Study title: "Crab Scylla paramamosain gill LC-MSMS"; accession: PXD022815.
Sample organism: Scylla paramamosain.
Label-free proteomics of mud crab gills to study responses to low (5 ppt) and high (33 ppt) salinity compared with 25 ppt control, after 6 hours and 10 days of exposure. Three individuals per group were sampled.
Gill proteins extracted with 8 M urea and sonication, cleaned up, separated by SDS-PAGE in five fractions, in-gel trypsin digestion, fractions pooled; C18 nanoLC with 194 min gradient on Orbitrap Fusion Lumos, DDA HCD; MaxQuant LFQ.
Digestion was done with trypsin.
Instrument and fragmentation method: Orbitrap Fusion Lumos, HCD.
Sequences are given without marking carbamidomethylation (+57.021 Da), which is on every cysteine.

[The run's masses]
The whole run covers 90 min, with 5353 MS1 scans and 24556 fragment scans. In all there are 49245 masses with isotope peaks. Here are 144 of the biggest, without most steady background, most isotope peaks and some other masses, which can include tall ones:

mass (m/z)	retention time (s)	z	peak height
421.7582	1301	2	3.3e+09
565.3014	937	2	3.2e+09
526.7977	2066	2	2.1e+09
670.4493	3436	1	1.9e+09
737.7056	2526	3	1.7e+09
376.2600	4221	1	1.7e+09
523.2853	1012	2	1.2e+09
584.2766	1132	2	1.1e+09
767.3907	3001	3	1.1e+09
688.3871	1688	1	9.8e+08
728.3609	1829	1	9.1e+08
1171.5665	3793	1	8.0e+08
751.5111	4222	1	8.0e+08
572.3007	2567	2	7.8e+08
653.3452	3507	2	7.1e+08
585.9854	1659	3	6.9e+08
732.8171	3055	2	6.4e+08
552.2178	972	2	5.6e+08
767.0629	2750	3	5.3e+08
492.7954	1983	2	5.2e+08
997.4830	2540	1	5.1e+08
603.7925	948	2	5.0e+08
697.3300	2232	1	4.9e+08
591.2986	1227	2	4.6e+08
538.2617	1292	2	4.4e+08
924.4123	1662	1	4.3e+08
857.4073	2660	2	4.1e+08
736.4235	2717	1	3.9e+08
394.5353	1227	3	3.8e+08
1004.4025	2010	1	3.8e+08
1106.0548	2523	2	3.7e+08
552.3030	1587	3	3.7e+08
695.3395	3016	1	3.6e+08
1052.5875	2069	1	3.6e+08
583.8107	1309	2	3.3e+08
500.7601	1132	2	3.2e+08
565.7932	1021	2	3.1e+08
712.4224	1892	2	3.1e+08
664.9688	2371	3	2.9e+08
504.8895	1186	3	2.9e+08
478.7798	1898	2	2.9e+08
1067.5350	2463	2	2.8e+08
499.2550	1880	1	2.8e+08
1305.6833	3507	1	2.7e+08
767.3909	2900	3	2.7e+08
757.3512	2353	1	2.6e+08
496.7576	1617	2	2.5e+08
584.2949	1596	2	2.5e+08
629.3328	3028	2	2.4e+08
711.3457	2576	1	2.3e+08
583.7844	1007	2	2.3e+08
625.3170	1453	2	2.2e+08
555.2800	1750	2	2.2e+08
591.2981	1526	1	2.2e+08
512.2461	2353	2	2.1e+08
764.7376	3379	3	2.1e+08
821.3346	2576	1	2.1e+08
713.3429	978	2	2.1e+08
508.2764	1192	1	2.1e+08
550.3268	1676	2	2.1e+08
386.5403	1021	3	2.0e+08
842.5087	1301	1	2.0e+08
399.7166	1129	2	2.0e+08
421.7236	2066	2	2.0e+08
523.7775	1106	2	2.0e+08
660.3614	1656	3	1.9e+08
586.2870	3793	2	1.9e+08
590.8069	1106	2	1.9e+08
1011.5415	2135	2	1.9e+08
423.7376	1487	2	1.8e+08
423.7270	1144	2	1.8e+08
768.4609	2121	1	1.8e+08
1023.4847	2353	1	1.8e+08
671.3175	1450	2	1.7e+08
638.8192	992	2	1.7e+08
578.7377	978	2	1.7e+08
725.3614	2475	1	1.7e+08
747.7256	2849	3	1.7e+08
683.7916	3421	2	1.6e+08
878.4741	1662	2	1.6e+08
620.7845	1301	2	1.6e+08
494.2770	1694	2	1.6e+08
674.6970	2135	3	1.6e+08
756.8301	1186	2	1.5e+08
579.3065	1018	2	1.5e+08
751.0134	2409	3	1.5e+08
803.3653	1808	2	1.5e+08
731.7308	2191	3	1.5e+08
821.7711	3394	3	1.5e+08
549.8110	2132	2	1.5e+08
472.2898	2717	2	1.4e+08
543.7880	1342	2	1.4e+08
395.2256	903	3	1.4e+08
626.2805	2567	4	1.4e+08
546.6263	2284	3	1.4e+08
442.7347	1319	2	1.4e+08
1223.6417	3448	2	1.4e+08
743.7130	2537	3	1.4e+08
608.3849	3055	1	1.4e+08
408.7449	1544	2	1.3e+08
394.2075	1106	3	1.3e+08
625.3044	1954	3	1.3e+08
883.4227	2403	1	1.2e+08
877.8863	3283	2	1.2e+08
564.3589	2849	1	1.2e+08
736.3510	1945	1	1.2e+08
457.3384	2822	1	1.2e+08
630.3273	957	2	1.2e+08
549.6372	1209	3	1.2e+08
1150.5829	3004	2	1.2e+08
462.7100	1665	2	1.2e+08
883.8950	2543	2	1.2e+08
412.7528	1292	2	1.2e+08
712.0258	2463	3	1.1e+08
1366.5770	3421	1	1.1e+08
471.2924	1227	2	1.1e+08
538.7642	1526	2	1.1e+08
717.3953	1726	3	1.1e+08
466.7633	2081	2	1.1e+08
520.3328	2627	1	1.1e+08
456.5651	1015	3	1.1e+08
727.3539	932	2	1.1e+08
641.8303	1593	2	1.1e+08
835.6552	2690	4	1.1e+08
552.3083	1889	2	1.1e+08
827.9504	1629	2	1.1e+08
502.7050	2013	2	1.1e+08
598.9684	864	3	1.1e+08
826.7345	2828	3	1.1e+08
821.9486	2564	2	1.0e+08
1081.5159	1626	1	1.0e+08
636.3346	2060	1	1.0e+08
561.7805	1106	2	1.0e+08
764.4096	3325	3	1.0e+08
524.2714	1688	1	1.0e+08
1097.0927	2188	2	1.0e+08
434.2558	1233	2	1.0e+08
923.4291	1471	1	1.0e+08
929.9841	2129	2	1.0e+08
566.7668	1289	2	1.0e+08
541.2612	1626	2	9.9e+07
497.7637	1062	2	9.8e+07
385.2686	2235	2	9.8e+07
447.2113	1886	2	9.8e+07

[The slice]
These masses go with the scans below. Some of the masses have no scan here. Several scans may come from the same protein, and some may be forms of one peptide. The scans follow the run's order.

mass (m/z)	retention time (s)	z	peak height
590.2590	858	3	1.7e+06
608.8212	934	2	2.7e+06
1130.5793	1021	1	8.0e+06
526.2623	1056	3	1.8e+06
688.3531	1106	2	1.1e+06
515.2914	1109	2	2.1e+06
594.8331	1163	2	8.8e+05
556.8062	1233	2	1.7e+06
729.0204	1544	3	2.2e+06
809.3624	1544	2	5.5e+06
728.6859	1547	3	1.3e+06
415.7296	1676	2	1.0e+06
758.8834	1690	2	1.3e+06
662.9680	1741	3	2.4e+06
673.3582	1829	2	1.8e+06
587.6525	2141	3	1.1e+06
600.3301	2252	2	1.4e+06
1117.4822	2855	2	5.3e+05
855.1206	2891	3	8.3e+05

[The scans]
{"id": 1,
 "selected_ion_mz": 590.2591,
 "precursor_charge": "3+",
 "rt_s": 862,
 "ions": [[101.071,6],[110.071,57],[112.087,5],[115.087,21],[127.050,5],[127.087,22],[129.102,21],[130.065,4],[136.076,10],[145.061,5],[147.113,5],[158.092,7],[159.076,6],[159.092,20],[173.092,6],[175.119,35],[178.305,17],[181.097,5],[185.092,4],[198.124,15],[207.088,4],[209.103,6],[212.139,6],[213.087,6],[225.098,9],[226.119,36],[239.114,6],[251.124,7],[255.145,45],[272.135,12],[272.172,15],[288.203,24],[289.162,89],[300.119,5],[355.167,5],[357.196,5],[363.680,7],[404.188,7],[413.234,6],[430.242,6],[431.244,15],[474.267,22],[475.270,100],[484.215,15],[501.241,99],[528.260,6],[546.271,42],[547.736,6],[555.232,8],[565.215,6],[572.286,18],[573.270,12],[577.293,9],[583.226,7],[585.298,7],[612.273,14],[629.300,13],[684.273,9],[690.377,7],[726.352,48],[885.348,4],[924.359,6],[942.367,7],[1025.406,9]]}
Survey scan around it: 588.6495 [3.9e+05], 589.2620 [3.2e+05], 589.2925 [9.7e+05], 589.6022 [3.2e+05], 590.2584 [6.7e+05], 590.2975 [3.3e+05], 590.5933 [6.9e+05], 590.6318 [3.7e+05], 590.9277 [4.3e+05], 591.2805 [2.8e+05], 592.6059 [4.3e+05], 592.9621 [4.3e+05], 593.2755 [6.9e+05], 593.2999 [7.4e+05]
Peak assignments: 175.119: y1, 289.162: y2, 404.188: y3, 501.241: y4, 251.124: y4^2, 629.300: y5, 726.352: y6, 363.680: y6^2, 583.226: b5, 684.273: b6, 885.348: b9, 942.367: b10, 158.092: y1-NH3, 272.135: y2-NH3, 484.215: y4-NH3, 612.273: y5-NH3, 355.167: y6-NH3^2, 565.215: b5-H2O, 924.359: b10-H2O, 1025.406: b11-H2O, 145.061: a2, 555.232: a5, 159.076: internal TG, 185.092: internal PD-CO, 198.124: internal PQ-CO, 207.088: internal SH-H2O, 213.087: internal PD, 225.098: internal SH, 226.119: internal PQ, 239.114: internal HT, 101.071: immonium Q, 110.071: immonium H, 112.087: immonium R-NH3, 159.092: immonium W
Potential peptides:
  GDWSHTGGSGTPQPDNR (prob. 0.99)
Protein: C-type lectin domain-containing protein (O3P69_014617, A0AAW0TXV9)

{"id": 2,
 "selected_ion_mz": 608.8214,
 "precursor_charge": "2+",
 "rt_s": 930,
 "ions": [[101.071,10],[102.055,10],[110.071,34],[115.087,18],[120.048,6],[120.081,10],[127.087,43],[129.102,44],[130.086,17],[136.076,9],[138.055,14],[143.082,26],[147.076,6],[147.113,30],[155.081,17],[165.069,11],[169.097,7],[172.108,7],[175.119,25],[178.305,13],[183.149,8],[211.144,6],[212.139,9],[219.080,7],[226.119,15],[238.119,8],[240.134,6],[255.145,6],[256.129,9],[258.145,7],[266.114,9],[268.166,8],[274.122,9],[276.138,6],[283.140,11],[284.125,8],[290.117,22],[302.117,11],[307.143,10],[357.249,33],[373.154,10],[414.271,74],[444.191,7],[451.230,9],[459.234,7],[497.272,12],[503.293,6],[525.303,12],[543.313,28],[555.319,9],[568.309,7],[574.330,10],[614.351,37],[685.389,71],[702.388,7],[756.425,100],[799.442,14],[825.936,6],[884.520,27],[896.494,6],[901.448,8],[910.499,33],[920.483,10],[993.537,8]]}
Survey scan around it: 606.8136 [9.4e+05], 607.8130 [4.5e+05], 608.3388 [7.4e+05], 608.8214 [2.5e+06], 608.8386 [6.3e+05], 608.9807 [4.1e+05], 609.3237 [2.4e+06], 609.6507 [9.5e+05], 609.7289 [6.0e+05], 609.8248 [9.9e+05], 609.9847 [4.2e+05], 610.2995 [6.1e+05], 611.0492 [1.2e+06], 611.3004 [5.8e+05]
Peak assignments: 147.113: y1, 357.249: y3, 414.271: y4, 543.313: y5, 614.351: y6, 685.389: y7, 756.425: y8, 143.082: b2, 290.117: b3, 129.102: y1-H2O, 130.086: y1-NH3, 525.303: y5-H2O, 910.499: y9-NH3, 226.119: b3-CH4SO, 444.191: b4-NH3, 115.087: a2, 127.087: internal GP-CO, 155.081: internal GP, 183.149: internal PL-CO, 211.144: internal PL, 219.080: internal AM[Oxidation], 266.114: internal EGP-H2O, 268.166: internal GPL, 284.125: internal EGP, 102.055: immonium E
Potential peptides:
  AAM[Oxidation]K[Carbamyl]AAAEGPLK (prob. 0.90)
Protein: Glyceraldehyde-3-phosphate dehydrogenase (GAPDH, J7H926)

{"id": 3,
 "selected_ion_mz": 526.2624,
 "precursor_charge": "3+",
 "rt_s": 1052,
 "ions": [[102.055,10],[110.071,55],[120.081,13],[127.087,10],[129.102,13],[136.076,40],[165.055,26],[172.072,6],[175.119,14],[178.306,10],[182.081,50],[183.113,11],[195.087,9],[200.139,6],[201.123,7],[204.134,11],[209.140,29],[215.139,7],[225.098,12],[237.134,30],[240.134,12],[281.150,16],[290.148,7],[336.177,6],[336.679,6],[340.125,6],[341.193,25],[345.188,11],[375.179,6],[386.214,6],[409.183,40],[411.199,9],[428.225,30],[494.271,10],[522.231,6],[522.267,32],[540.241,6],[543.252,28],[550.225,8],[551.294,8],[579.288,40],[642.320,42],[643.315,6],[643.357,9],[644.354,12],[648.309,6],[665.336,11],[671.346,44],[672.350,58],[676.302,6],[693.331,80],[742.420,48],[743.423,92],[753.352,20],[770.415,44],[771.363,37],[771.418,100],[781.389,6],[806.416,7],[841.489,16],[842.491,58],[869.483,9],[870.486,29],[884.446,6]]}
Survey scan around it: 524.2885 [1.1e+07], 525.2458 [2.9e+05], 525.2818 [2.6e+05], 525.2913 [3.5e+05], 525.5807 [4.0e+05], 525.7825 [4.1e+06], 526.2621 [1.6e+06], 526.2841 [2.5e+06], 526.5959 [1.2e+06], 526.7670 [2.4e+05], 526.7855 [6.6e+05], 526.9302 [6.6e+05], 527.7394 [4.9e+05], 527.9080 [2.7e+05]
Peak assignments: 204.134: y2, 341.193: y3, 428.225: y4, 543.252: y5, 642.320: y6, 771.363: y7, 884.446: y8, 237.134: b2, 409.183: b4, 522.267: b5, 579.288: b6, 290.148: b6^2, 693.331: b7, 806.416: b8, 129.102: y1-H2O, 411.199: y4-NH3, 753.352: y7-H2O, 676.302: b7-NH3, 209.140: a2, 494.271: a5, 551.294: a6, 665.336: a7, 340.125: internal DSH, 102.055: immonium E, 110.071: immonium H
Potential peptides:
  HVGDLGNIEVDSHGK (prob. 0.99)
Protein: Superoxide dismutase (O3P69_002814, A0AAW0UQL7)

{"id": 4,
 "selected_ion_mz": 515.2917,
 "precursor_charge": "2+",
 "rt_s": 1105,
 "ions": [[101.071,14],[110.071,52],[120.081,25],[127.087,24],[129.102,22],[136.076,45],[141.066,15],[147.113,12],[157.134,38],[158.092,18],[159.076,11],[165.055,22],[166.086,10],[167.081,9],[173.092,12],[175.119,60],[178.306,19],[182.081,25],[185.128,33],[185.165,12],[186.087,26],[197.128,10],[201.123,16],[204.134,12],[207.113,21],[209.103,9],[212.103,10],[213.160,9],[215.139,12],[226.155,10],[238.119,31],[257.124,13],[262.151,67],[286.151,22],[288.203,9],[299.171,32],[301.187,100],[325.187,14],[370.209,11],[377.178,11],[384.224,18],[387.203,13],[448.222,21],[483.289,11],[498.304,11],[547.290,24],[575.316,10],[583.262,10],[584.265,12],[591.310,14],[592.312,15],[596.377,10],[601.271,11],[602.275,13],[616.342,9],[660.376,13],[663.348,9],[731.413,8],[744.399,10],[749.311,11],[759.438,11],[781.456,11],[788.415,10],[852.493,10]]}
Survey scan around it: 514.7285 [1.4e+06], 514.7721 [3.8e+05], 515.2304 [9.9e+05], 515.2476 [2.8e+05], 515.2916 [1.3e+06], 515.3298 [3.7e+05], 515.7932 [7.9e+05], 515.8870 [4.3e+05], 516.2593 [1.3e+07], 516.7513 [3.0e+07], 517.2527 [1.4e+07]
Peak assignments: 147.113: y1, 204.134: y2, 301.187: y3, 448.222: y4, 547.290: y5, 660.376: y6, 731.413: y7, 185.128: b2, 299.171: b3, 370.209: b4, 483.289: b5, 129.102: y1-H2O, 384.224: y4-CH4SO, 596.377: y6-CH4SO, 781.456: y8-CH4SO, 852.493: y9-CH4SO, 157.134: a2, 257.124: internal ANA
Potential peptides:
  IANAIVM[Oxidation]PGK (prob. 0.99)
Protein: Fructose-bisphosphate aldolase (O3P69_001657, A0AAW0UYP4)

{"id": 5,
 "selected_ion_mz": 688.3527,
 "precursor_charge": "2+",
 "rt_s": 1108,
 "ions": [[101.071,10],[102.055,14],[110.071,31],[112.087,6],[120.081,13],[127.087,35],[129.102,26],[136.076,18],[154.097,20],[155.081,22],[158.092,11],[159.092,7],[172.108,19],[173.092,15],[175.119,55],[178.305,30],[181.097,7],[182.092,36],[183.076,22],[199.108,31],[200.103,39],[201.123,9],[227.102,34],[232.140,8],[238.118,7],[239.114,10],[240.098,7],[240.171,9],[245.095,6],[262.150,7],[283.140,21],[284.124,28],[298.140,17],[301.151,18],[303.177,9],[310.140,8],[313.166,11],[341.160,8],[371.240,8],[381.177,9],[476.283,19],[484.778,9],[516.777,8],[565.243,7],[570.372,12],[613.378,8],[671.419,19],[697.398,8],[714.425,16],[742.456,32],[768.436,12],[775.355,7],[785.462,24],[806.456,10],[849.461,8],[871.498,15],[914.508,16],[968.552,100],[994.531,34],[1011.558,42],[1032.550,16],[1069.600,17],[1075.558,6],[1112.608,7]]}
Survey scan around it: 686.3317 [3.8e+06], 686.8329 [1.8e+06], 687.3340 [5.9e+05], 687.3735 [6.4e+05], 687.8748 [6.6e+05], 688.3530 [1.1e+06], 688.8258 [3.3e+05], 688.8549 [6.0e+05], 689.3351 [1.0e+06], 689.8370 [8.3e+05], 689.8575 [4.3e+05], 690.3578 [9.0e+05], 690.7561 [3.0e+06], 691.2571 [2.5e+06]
Peak assignments: 175.119: y1, 849.461: y7, 1075.558: y9, 200.103: b2, 301.151: b3, 158.092: y1-NH3, 371.240: y3-CH4SO, 613.378: y5-CH4SO, 714.425: y6-CH4SO, 785.462: y7-CH4SO, 914.508: y8-CH4SO, 1011.558: y9-CH4SO, 1112.608: y10-CH4SO, 182.092: b2-H2O, 183.076: b2-NH3, 283.140: b3-H2O, 284.124: b3-NH3, 381.177: b4-NH3, 101.071: a1, 172.108: a2, 298.140: internal PEA, 102.055: immonium E, 112.087: immonium R-NH3
Potential peptides:
  QATPEATAK[Carbamyl]LM[Oxidation]R (prob. 0.35)
Protein: Alpha-2-macroglobulin (a2m, S6DEP8), if the peptide is right

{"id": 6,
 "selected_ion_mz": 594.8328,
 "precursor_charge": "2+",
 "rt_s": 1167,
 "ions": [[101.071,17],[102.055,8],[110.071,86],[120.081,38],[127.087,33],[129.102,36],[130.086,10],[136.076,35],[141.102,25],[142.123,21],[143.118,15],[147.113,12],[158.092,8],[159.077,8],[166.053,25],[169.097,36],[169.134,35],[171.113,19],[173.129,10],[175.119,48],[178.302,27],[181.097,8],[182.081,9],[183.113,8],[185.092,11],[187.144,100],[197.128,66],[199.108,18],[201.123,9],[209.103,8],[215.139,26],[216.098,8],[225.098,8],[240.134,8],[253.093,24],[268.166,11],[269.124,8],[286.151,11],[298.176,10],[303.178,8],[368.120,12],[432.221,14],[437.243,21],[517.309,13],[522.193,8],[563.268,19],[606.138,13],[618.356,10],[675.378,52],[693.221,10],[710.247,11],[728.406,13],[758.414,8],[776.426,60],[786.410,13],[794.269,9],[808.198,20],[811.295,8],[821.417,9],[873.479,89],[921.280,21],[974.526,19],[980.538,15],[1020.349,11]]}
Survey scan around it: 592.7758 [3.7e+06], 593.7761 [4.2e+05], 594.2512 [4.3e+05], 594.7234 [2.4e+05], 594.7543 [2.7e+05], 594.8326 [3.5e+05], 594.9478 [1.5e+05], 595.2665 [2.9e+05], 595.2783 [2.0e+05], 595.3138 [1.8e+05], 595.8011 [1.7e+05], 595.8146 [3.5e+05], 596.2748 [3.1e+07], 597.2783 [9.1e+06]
Peak assignments: 175.119: y1, 303.178: y2, 517.309: y4, 618.356: y5, 675.378: y6, 776.426: y7, 873.479: y8, 437.243: y8^2, 974.526: y9, 215.139: b2, 158.092: y1-NH3, 286.151: y2-NH3, 758.414: y7-H2O, 197.128: b2-H2O, 298.176: b3-H2O, 187.144: a2, 101.071: immonium Q
Potential peptides:
  LTTPTGTTIQR (prob. 0.99)
Protein: Alpha-2-macroglobulin (a2m, S6DEP8)

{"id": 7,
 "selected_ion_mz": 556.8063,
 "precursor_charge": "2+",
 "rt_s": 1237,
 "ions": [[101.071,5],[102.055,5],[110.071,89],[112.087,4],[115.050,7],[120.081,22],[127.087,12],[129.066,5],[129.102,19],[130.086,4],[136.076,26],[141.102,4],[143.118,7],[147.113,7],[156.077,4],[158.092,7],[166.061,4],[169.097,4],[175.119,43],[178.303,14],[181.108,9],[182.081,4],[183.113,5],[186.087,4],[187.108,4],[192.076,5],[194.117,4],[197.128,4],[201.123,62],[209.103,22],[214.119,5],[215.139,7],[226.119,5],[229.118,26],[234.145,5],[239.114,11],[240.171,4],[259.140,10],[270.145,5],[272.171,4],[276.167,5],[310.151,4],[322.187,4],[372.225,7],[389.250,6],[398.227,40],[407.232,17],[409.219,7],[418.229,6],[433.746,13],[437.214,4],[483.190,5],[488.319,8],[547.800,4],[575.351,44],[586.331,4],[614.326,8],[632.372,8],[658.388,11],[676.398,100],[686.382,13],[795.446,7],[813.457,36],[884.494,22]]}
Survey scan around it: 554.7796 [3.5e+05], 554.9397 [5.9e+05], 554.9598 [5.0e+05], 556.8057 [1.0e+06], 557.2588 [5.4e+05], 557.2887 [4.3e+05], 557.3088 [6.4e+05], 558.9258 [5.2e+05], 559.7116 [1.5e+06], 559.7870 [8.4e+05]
Peak assignments: 175.119: y1, 276.167: y2, 389.250: y3, 488.319: y4, 575.351: y5, 676.398: y6, 813.457: y7, 407.232: y7^2, 884.494: y8, 229.118: b2, 437.214: b4, 158.092: y1-NH3, 259.140: y2-NH3, 372.225: y3-NH3, 658.388: y6-H2O, 795.446: y7-H2O, 398.227: y7-H2O^2, 433.746: y8-H2O^2, 201.123: a2, 409.219: a4, 547.800: prec-H2O^2, 169.097: internal SV-H2O, 181.108: internal AH-CO, 187.108: internal SV, 197.128: internal LT-H2O, 209.103: internal AH, 215.139: internal LT, 239.114: internal HT, 310.151: internal AHT, 322.187: internal LAH, 110.071: immonium H, 112.087: immonium R-NH3
Potential peptides:
  DLAHTSVLTR (prob. 0.99)
Protein: Phosphoglycerate mutase (O3P69_017993, A0AAW0TIS7)

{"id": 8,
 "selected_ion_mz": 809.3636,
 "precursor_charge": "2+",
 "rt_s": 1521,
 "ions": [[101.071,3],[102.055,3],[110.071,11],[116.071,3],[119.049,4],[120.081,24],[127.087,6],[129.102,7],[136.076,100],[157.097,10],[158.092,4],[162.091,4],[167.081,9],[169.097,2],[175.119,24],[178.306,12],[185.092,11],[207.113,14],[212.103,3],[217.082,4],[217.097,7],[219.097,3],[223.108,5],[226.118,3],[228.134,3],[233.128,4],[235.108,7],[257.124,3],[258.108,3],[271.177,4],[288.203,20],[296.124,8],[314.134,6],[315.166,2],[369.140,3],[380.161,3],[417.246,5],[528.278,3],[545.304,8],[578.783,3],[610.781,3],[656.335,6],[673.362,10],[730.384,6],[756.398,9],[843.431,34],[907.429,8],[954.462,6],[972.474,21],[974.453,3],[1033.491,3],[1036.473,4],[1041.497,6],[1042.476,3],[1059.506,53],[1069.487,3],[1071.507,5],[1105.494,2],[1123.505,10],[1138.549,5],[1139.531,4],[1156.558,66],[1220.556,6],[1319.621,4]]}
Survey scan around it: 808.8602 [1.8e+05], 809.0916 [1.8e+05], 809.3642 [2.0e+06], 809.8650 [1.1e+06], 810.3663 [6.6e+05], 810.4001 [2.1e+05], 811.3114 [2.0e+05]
Peak assignments: 175.119: y1, 288.203: y2, 417.246: y3, 545.304: y4, 673.362: y5, 907.429: y7, 1036.473: y8, 1123.505: y9, 1220.556: y10, 610.781: y10^2, 235.108: b2, 158.092: y1-NH3, 271.177: y2-NH3, 528.278: y4-NH3, 656.335: y5-NH3, 756.398: y6-CH4SO, 843.431: y7-CH4SO, 972.474: y8-CH4SO, 1059.506: y9-CH4SO, 1105.494: y9-H2O, 1156.558: y10-CH4SO, 578.783: y10-CH4SO^2, 1319.621: y11-CH4SO, 217.097: b2-H2O, 380.161: b3-H2O, 207.113: a2, 157.097: internal PS-CO, 167.081: internal PS-H2O, 185.092: internal PS, 217.082: internal SE, 257.124: internal QQ, 258.108: internal QE, 296.124: internal PSE-H2O, 314.134: internal PSE, 101.071: immonium Q, 102.055: immonium E, 120.081: immonium F, 136.076: immonium Y
Potential peptides:
  FSYPSESM[Oxidation]QQELR (prob. 0.99)
Protein: Fructose-bisphosphate aldolase (O3P69_001657, A0AAW0UYP4)

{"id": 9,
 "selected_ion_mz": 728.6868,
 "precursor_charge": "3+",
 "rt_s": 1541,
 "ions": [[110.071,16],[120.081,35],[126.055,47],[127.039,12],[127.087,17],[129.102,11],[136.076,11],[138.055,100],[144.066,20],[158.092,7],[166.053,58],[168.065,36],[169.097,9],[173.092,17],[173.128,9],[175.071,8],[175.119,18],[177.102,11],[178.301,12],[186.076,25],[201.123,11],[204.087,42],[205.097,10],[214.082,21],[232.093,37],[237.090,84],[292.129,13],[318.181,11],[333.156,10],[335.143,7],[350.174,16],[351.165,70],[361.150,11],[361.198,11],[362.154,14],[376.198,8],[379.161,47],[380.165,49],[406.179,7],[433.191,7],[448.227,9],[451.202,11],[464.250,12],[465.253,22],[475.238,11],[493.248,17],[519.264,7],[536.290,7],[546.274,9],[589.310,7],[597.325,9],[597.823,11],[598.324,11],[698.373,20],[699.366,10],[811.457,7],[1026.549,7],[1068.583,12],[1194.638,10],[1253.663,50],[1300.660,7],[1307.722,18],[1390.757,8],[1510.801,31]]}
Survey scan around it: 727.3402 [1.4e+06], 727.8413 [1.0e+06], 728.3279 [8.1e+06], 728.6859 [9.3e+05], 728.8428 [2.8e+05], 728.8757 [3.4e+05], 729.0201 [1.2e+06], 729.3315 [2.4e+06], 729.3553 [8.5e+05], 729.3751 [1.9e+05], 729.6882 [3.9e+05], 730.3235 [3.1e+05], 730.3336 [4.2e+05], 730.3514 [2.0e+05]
Peak assignments: 175.119: y1, 361.198: y2, 597.325: y4, 698.373: y5, 811.457: y6, 1026.549: y8, 1194.638: y10, 597.823: y10^2, 158.092: y1-NH3, 589.310: y10-NH3^2, 138.055: oxonium HexNAc fragment, 144.066: oxonium HexNAc fragment, 168.065: oxonium HexNAc-2H2O, 186.076: oxonium HexNAc-H2O, 204.087: oxonium HexNAc, 1307.722: Y0, 1510.801: Y1, 110.071: immonium H, 598.324: y10^2 13C
Potential peptides:
  IPATNITHVWR plus an N-glycan near 876 Da; its composition is open (prob. 0.90)
Protein: C-type lectin domain-containing protein (O3P69_014617, A0AAW0TXV9)

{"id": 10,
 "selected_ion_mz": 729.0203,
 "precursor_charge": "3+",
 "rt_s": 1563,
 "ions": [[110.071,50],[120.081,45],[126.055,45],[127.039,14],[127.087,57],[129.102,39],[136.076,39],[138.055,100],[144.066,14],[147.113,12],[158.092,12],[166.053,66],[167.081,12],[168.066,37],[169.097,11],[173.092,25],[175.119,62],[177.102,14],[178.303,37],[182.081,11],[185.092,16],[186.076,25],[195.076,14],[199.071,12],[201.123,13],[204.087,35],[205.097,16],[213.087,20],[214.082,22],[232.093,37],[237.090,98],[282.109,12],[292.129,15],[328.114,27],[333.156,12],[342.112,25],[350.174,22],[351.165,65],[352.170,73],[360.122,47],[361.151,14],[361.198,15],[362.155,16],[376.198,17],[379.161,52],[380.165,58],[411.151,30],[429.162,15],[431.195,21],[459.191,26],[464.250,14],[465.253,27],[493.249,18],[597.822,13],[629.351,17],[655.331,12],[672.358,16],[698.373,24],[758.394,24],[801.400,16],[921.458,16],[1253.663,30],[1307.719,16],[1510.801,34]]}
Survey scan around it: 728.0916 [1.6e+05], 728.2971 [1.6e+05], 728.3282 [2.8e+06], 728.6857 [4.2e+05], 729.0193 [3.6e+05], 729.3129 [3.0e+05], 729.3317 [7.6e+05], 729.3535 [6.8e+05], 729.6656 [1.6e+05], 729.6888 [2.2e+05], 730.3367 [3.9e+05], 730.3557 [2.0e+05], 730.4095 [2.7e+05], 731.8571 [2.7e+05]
Peak assignments: 175.119: y1, 361.198: y2, 698.373: y5, 597.822: y10^2, 158.092: y1-NH3, 138.055: oxonium HexNAc fragment, 144.066: oxonium HexNAc fragment, 168.066: oxonium HexNAc-2H2O, 186.076: oxonium HexNAc-H2O, 204.087: oxonium HexNAc, 1307.719: Y0, 1510.801: Y1, 110.071: immonium H
Potential peptides:
  IPATNITHVWR, glycosylated (about 876 Da of glycan, composition uncertain), taking the precursor as the M+1 isotope peak (prob. 0.90)
Protein: C-type lectin domain-containing protein (O3P69_014617, A0AAW0TXV9)

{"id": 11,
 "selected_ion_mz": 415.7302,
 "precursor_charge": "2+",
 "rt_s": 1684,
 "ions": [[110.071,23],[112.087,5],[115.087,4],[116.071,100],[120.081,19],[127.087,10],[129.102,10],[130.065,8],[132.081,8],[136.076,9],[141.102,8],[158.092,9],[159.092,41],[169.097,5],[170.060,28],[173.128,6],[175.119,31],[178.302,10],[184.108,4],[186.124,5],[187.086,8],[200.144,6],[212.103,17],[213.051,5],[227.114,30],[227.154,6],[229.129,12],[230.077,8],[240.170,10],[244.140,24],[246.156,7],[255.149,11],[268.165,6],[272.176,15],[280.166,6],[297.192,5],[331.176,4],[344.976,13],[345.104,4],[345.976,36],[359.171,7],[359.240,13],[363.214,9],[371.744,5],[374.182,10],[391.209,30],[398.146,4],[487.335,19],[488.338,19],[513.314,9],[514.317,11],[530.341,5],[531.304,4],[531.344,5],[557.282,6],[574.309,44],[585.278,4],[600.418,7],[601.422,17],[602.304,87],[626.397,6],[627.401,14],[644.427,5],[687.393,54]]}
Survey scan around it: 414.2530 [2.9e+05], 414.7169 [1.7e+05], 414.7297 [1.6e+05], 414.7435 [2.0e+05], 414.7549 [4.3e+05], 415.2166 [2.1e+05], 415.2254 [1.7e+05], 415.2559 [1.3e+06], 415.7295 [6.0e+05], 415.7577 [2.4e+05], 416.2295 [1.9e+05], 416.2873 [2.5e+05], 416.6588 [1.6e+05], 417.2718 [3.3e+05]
Peak assignments: 116.071: y1, 244.140: b2, 391.209: b3, 602.304: b5, 227.114: b2-NH3, 374.182: b3-NH3, 585.278: b5-NH3, 363.214: a3, 574.309: a5, 359.171: internal FPN, 112.087: immonium R-NH3, 120.081: immonium F
Potential peptides:
  SRFPNIP (prob. 0.85)
Protein: C-type lectin domain-containing protein (O3P69_014617, A0AAW0TXV9)

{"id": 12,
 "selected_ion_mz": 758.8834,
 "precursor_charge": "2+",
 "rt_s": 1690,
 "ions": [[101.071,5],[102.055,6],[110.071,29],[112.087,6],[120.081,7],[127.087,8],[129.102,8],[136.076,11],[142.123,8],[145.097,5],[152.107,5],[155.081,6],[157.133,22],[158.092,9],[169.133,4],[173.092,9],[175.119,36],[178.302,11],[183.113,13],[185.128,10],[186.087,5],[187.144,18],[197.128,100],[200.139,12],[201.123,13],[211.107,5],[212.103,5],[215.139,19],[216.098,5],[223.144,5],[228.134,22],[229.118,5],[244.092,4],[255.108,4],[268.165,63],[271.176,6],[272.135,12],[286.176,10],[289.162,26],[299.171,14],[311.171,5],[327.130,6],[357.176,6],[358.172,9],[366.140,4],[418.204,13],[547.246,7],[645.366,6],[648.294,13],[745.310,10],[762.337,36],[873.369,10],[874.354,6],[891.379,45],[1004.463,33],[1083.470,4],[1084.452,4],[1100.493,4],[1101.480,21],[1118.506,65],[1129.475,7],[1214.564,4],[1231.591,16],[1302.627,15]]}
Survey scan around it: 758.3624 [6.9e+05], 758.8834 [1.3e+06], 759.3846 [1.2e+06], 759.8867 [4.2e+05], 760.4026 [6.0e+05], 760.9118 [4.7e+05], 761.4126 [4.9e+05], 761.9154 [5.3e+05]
Peak assignments: 175.119: y1, 289.162: y2, 418.204: y3, 547.246: y4, 648.294: y5, 762.337: y6, 891.379: y7, 1004.463: y8, 1118.506: y9, 1231.591: y10, 1302.627: y11, 215.139: b2, 286.176: b3, 158.092: y1-NH3, 272.135: y2-NH3, 745.310: y6-NH3, 873.369: y7-H2O, 874.354: y7-NH3, 1100.493: y9-H2O, 1101.480: y9-NH3, 1214.564: y10-NH3, 197.128: b2-H2O, 268.165: b3-H2O, 187.144: a2, 145.097: internal TA-CO, 155.081: internal TA-H2O, 157.133: internal AI-CO, 173.092: internal TA, 185.128: internal AI, 200.139: internal IN-CO, 216.098: internal NT, 228.134: internal IN, 244.092: internal EN, 299.171: internal AIN, 357.176: internal NLE, 102.055: immonium E, 112.087: immonium R-NH3
Potential peptides:
  LTAINLENTEENR (prob. 0.99)
Protein: Fructose-bisphosphate aldolase (O3P69_001657, A0AAW0UYP4)

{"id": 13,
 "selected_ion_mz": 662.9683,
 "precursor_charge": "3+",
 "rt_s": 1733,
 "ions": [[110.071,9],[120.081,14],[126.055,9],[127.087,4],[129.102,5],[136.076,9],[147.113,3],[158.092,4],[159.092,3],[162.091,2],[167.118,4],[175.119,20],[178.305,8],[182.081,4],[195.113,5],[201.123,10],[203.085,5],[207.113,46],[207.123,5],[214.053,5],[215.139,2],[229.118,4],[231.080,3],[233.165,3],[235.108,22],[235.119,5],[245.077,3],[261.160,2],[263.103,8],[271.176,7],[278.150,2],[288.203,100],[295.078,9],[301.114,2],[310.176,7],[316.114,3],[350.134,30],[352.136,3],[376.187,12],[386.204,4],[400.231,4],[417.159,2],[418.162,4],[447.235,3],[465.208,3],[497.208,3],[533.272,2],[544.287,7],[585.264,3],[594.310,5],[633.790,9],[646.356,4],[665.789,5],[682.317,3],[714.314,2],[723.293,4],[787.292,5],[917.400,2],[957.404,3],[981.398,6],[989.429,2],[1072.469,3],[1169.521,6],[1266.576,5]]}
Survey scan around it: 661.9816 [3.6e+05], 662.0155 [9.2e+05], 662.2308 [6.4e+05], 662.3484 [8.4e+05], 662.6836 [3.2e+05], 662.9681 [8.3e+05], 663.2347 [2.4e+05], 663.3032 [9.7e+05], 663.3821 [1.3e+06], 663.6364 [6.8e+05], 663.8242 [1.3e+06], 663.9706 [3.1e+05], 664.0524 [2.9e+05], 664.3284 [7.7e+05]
Peak assignments: 147.113: y1, 310.176: y2, 447.235: y3, 544.287: y4, 989.429: y8, 665.789: y11^2, 714.314: y12^2, 235.108: b2, 350.134: b3, 129.102: y1-H2O, 1072.469: y9-CH4SO, 1169.521: y10-CH4SO, 1266.576: y11-CH4SO, 633.790: y11-CH4SO^2, 682.317: y12-CH4SO^2, 207.113: a2, 376.187: internal FDI, 110.071: immonium H, 120.081: immonium F, 136.076: immonium Y
Potential peptides:
  SFDIPPPPM[Oxidation]DESNPHYK (prob. 0.99)
Protein: Phosphoglycerate mutase (O3P69_017993, A0AAW0TIS7)

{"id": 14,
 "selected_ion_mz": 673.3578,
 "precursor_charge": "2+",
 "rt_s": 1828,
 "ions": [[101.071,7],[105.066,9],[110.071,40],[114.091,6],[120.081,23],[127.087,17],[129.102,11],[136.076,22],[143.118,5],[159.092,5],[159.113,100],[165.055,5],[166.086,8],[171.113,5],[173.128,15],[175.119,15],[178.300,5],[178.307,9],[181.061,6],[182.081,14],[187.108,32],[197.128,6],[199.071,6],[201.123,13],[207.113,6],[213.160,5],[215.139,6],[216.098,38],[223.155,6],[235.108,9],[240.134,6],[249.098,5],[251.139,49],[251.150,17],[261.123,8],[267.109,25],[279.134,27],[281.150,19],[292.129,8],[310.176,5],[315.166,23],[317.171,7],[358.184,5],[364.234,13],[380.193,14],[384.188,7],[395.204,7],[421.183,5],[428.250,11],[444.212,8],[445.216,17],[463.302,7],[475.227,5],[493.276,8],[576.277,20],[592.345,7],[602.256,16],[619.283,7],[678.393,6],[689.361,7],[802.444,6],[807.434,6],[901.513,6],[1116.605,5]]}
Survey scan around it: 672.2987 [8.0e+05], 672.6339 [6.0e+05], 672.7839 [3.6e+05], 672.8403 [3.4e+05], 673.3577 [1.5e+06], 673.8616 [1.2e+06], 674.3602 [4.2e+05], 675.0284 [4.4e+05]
Peak assignments: nothing assigned
Potential peptides: not identified

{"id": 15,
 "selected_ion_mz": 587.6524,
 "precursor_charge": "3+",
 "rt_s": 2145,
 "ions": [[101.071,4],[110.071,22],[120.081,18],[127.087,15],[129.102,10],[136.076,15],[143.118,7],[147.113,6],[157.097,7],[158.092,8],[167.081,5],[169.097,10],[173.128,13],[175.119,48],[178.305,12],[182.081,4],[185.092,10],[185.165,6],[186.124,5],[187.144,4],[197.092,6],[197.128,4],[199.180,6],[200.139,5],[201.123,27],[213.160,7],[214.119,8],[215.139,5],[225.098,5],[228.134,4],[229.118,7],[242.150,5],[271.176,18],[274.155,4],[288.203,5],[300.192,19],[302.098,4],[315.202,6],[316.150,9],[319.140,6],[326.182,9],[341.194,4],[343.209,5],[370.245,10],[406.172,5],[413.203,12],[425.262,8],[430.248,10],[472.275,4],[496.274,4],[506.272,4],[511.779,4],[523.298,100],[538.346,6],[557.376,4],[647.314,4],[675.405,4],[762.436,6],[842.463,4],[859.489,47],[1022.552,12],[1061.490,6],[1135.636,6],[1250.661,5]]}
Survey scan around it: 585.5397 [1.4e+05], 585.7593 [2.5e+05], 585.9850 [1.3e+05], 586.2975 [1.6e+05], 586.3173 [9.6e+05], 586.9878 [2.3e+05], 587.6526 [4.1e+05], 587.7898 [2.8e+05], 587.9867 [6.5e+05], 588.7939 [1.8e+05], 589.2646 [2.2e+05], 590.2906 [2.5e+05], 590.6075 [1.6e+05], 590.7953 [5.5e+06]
Peak assignments: 175.119: y1, 425.262: y3, 538.346: y4, 675.405: y5, 762.436: y6, 859.489: y7, 430.248: y7^2, 1022.552: y8, 511.779: y8^2, 1135.636: y9, 1250.661: y10, 214.119: b2, 158.092: y1-NH3, 842.463: y7-NH3, 197.092: b2-NH3, 186.124: a2, 316.150: internal SLD, 413.203: internal PSLD, 110.071: immonium H, 136.076: immonium Y
Potential peptides:
  VNPSLDLYPSHILHR (prob. 0.98)
Protein: Bifunctional glutamate/proline--tRNA ligase (O3P69_007683, A0AAW0UY44)

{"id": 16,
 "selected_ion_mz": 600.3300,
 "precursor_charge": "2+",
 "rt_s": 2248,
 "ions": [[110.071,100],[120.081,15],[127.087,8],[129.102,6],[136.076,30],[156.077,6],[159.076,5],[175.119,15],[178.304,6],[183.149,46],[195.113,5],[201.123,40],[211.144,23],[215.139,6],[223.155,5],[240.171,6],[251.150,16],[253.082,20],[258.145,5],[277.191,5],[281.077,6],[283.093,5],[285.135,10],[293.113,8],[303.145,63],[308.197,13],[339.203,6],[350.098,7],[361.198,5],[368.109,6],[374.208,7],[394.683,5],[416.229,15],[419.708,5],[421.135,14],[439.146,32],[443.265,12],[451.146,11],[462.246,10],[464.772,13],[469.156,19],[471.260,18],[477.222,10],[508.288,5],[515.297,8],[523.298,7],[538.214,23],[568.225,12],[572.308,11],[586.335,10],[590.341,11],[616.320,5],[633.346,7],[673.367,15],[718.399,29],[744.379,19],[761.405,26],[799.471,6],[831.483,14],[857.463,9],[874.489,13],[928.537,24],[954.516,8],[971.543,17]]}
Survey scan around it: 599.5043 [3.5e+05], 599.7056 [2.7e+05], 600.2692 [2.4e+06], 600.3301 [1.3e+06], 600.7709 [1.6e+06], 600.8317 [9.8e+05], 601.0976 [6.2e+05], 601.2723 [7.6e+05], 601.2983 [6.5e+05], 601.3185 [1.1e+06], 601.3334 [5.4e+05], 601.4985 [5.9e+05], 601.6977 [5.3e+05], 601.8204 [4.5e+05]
Peak assignments: 175.119: y1, 361.198: y2, 462.246: y3, 633.346: y4, 761.405: y5, 874.489: y6, 971.543: y7, 616.320: y4-NH3, 744.379: y5-NH3, 857.463: y6-NH3, 954.516: y7-NH3, 201.123: a2
Potential peptides:
  DIPIQK[Carbamyl]TWR (prob. 0.90)
Protein: Phosphoglycerate mutase (O3P69_017993, A0AAW0TIS7)

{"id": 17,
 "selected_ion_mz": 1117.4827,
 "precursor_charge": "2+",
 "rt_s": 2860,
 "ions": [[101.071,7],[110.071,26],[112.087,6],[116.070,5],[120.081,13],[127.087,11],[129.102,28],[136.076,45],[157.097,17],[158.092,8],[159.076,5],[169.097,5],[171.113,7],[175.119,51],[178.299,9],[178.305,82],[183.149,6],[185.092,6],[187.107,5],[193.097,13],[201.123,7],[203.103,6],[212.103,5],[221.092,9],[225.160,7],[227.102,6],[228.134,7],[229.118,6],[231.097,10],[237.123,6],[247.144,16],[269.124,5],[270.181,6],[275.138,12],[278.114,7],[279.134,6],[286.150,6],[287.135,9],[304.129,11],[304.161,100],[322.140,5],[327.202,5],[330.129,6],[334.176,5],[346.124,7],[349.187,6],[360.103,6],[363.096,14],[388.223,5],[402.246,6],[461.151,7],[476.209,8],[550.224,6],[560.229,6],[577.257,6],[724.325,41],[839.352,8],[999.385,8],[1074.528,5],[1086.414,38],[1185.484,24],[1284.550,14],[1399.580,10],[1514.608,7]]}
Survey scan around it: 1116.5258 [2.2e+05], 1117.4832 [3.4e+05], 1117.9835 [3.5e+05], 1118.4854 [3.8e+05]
Peak assignments: 175.119: y1, 304.161: y2, 476.209: y4, 577.257: y5, 724.325: y6, 839.352: y7, 999.385: y8, 1086.414: y9, 1185.484: y10, 1284.550: y11, 1399.580: y12, 1514.608: y13, 157.097: b2, 270.181: b3, 327.202: b4, 158.092: y1-NH3, 286.150: y2-H2O, 287.135: y2-NH3, 560.229: y5-NH3, 129.102: a2, 159.076: internal TG, 169.097: internal VS-H2O, 171.113: internal LG, 187.107: internal VS, 193.097: internal GY-CO, 203.103: internal TE-CO, 221.092: internal GY, 231.097: internal TE, 304.129: internal GYT-H2O, 322.140: internal GYT, 330.129: internal DDV, 334.176: internal LGY, 346.124: internal TED, 360.103: internal EDD, 363.096: internal SCD, 461.151: internal TEDD, 112.087: immonium R-NH3, 120.081: immonium F, 136.076: immonium Y
Potential peptides:
  GVLGYTEDDVVSCDFTGDER (prob. 0.99)
Protein: Glyceraldehyde-3-phosphate dehydrogenase (GAPDH, J7H926)

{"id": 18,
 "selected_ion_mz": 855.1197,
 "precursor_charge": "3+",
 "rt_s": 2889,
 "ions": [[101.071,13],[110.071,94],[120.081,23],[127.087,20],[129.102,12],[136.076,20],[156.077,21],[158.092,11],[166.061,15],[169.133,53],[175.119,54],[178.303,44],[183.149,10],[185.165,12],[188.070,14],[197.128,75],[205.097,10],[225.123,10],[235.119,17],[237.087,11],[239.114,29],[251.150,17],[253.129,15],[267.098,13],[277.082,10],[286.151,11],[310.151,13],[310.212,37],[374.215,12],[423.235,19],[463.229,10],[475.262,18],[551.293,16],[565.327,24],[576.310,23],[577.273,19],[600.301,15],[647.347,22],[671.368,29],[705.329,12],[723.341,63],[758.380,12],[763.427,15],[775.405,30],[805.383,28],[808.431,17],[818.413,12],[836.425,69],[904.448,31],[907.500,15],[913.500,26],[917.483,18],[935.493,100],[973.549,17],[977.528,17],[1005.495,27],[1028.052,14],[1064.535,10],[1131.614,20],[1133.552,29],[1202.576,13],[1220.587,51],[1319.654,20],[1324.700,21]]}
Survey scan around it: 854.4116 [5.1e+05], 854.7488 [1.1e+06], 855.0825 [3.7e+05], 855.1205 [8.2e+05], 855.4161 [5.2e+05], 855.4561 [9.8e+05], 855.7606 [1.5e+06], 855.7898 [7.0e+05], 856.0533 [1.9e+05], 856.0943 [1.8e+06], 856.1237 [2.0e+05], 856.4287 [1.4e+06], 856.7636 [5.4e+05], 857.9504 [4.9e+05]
Peak assignments: 175.119: y1, 374.215: y3, 475.262: y4, 576.310: y5, 647.347: y6, 775.405: y7, 904.448: y8, 1005.495: y9, 1133.552: y11, 1220.587: y12, 1319.654: y13, 239.114: b2, 310.151: b3, 423.235: b4, 551.293: b5, 723.341: b7, 836.425: b8, 935.493: b9, 1131.614: b11, 158.092: y1-NH3, 286.151: y2-NH3, 758.380: y7-NH3, 1202.576: y12-H2O, 705.329: b7-H2O, 818.413: b8-H2O, 917.483: b9-H2O, 808.431: a8, 907.500: a9, 169.133: internal VP-CO, 197.128: internal VP, 310.212: internal LVP, 101.071: immonium Q, 110.071: immonium H
Potential peptides:
  HTALQGDLVPVLVSGATEQATTAQR (prob. 0.99)
Protein: Bifunctional glutamate/proline--tRNA ligase (O3P69_007683, A0AAW0UY44)

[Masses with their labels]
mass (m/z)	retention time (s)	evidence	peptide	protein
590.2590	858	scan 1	GDWSHTGGSGTPQPDNR	C-type lectin domain-containing protein (A0AAW0TXV9)
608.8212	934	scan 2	AAM[Oxidation]K[Carbamyl]AAAEGPLK	GAPDH
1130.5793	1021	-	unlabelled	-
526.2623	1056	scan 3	HVGDLGNIEVDSHGK	Superoxide dismutase (A0AAW0UQL7)
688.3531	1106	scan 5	QATPEATAK[Carbamyl]LM[Oxidation]R (only a guess)	a2m, if the peptide is right
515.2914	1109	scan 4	IANAIVM[Oxidation]PGK	Fructose-bisphosphate aldolase (A0AAW0UYP4)
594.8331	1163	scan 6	LTTPTGTTIQR	a2m
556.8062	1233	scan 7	DLAHTSVLTR	Phosphoglycerate mutase (A0AAW0TIS7)
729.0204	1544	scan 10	IPATNITHVWR carrying about 876 Da of N-glycan of unsettled composition, taking the precursor as the M+1 isotope peak	C-type lectin domain-containing protein (A0AAW0TXV9)
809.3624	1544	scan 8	FSYPSESM[Oxidation]QQELR	Fructose-bisphosphate aldolase (A0AAW0UYP4)
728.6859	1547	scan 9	IPATNITHVWR, glycosylated (about 876 Da of glycan, composition uncertain)	C-type lectin domain-containing protein (A0AAW0TXV9)
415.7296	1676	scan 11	SRFPNIP	C-type lectin domain-containing protein (A0AAW0TXV9)
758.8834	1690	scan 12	LTAINLENTEENR	Fructose-bisphosphate aldolase (A0AAW0UYP4)
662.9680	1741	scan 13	SFDIPPPPM[Oxidation]DESNPHYK	Phosphoglycerate mutase (A0AAW0TIS7)
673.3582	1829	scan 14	unlabelled	-
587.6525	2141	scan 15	VNPSLDLYPSHILHR	Bifunctional glutamate/proline--tRNA ligase (A0AAW0UY44)
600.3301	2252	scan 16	DIPIQK[Carbamyl]TWR	Phosphoglycerate mutase (A0AAW0TIS7)
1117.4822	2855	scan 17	GVLGYTEDDVVSCDFTGDER	GAPDH
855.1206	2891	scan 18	HTALQGDLVPVLVSGATEQATTAQR	Bifunctional glutamate/proline--tRNA ligase (A0AAW0UY44)

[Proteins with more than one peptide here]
- Scans 1, 9, 10 and 11: 3 peptides of C-type lectin domain-containing protein (O3P69_014617, A0AAW0TXV9). These scans cover residues 198-225 and 275-281 of its 281 residues.
- Scans 2 and 17: 2 peptides of Glyceraldehyde-3-phosphate dehydrogenase (GAPDH, J7H926). These scans cover residues 257-288 of its 335 residues.
- Scans 4, 8 and 12: 3 peptides of Fructose-bisphosphate aldolase (O3P69_001657, A0AAW0UYP4). These scans cover residues 5-17, 19-28 and 44-56 of its 363 residues.
- Scans 7, 13 and 16: 3 peptides of Phosphoglycerate mutase (O3P69_017993, A0AAW0TIS7). These scans cover residues 113-122, 138-146 and 178-194 of its 314 residues.
- Scans 15 and 18: 2 peptides of Bifunctional glutamate/proline--tRNA ligase (O3P69_007683, A0AAW0UY44). These scans cover residues 54-68 and 511-535 of its 1604 residues.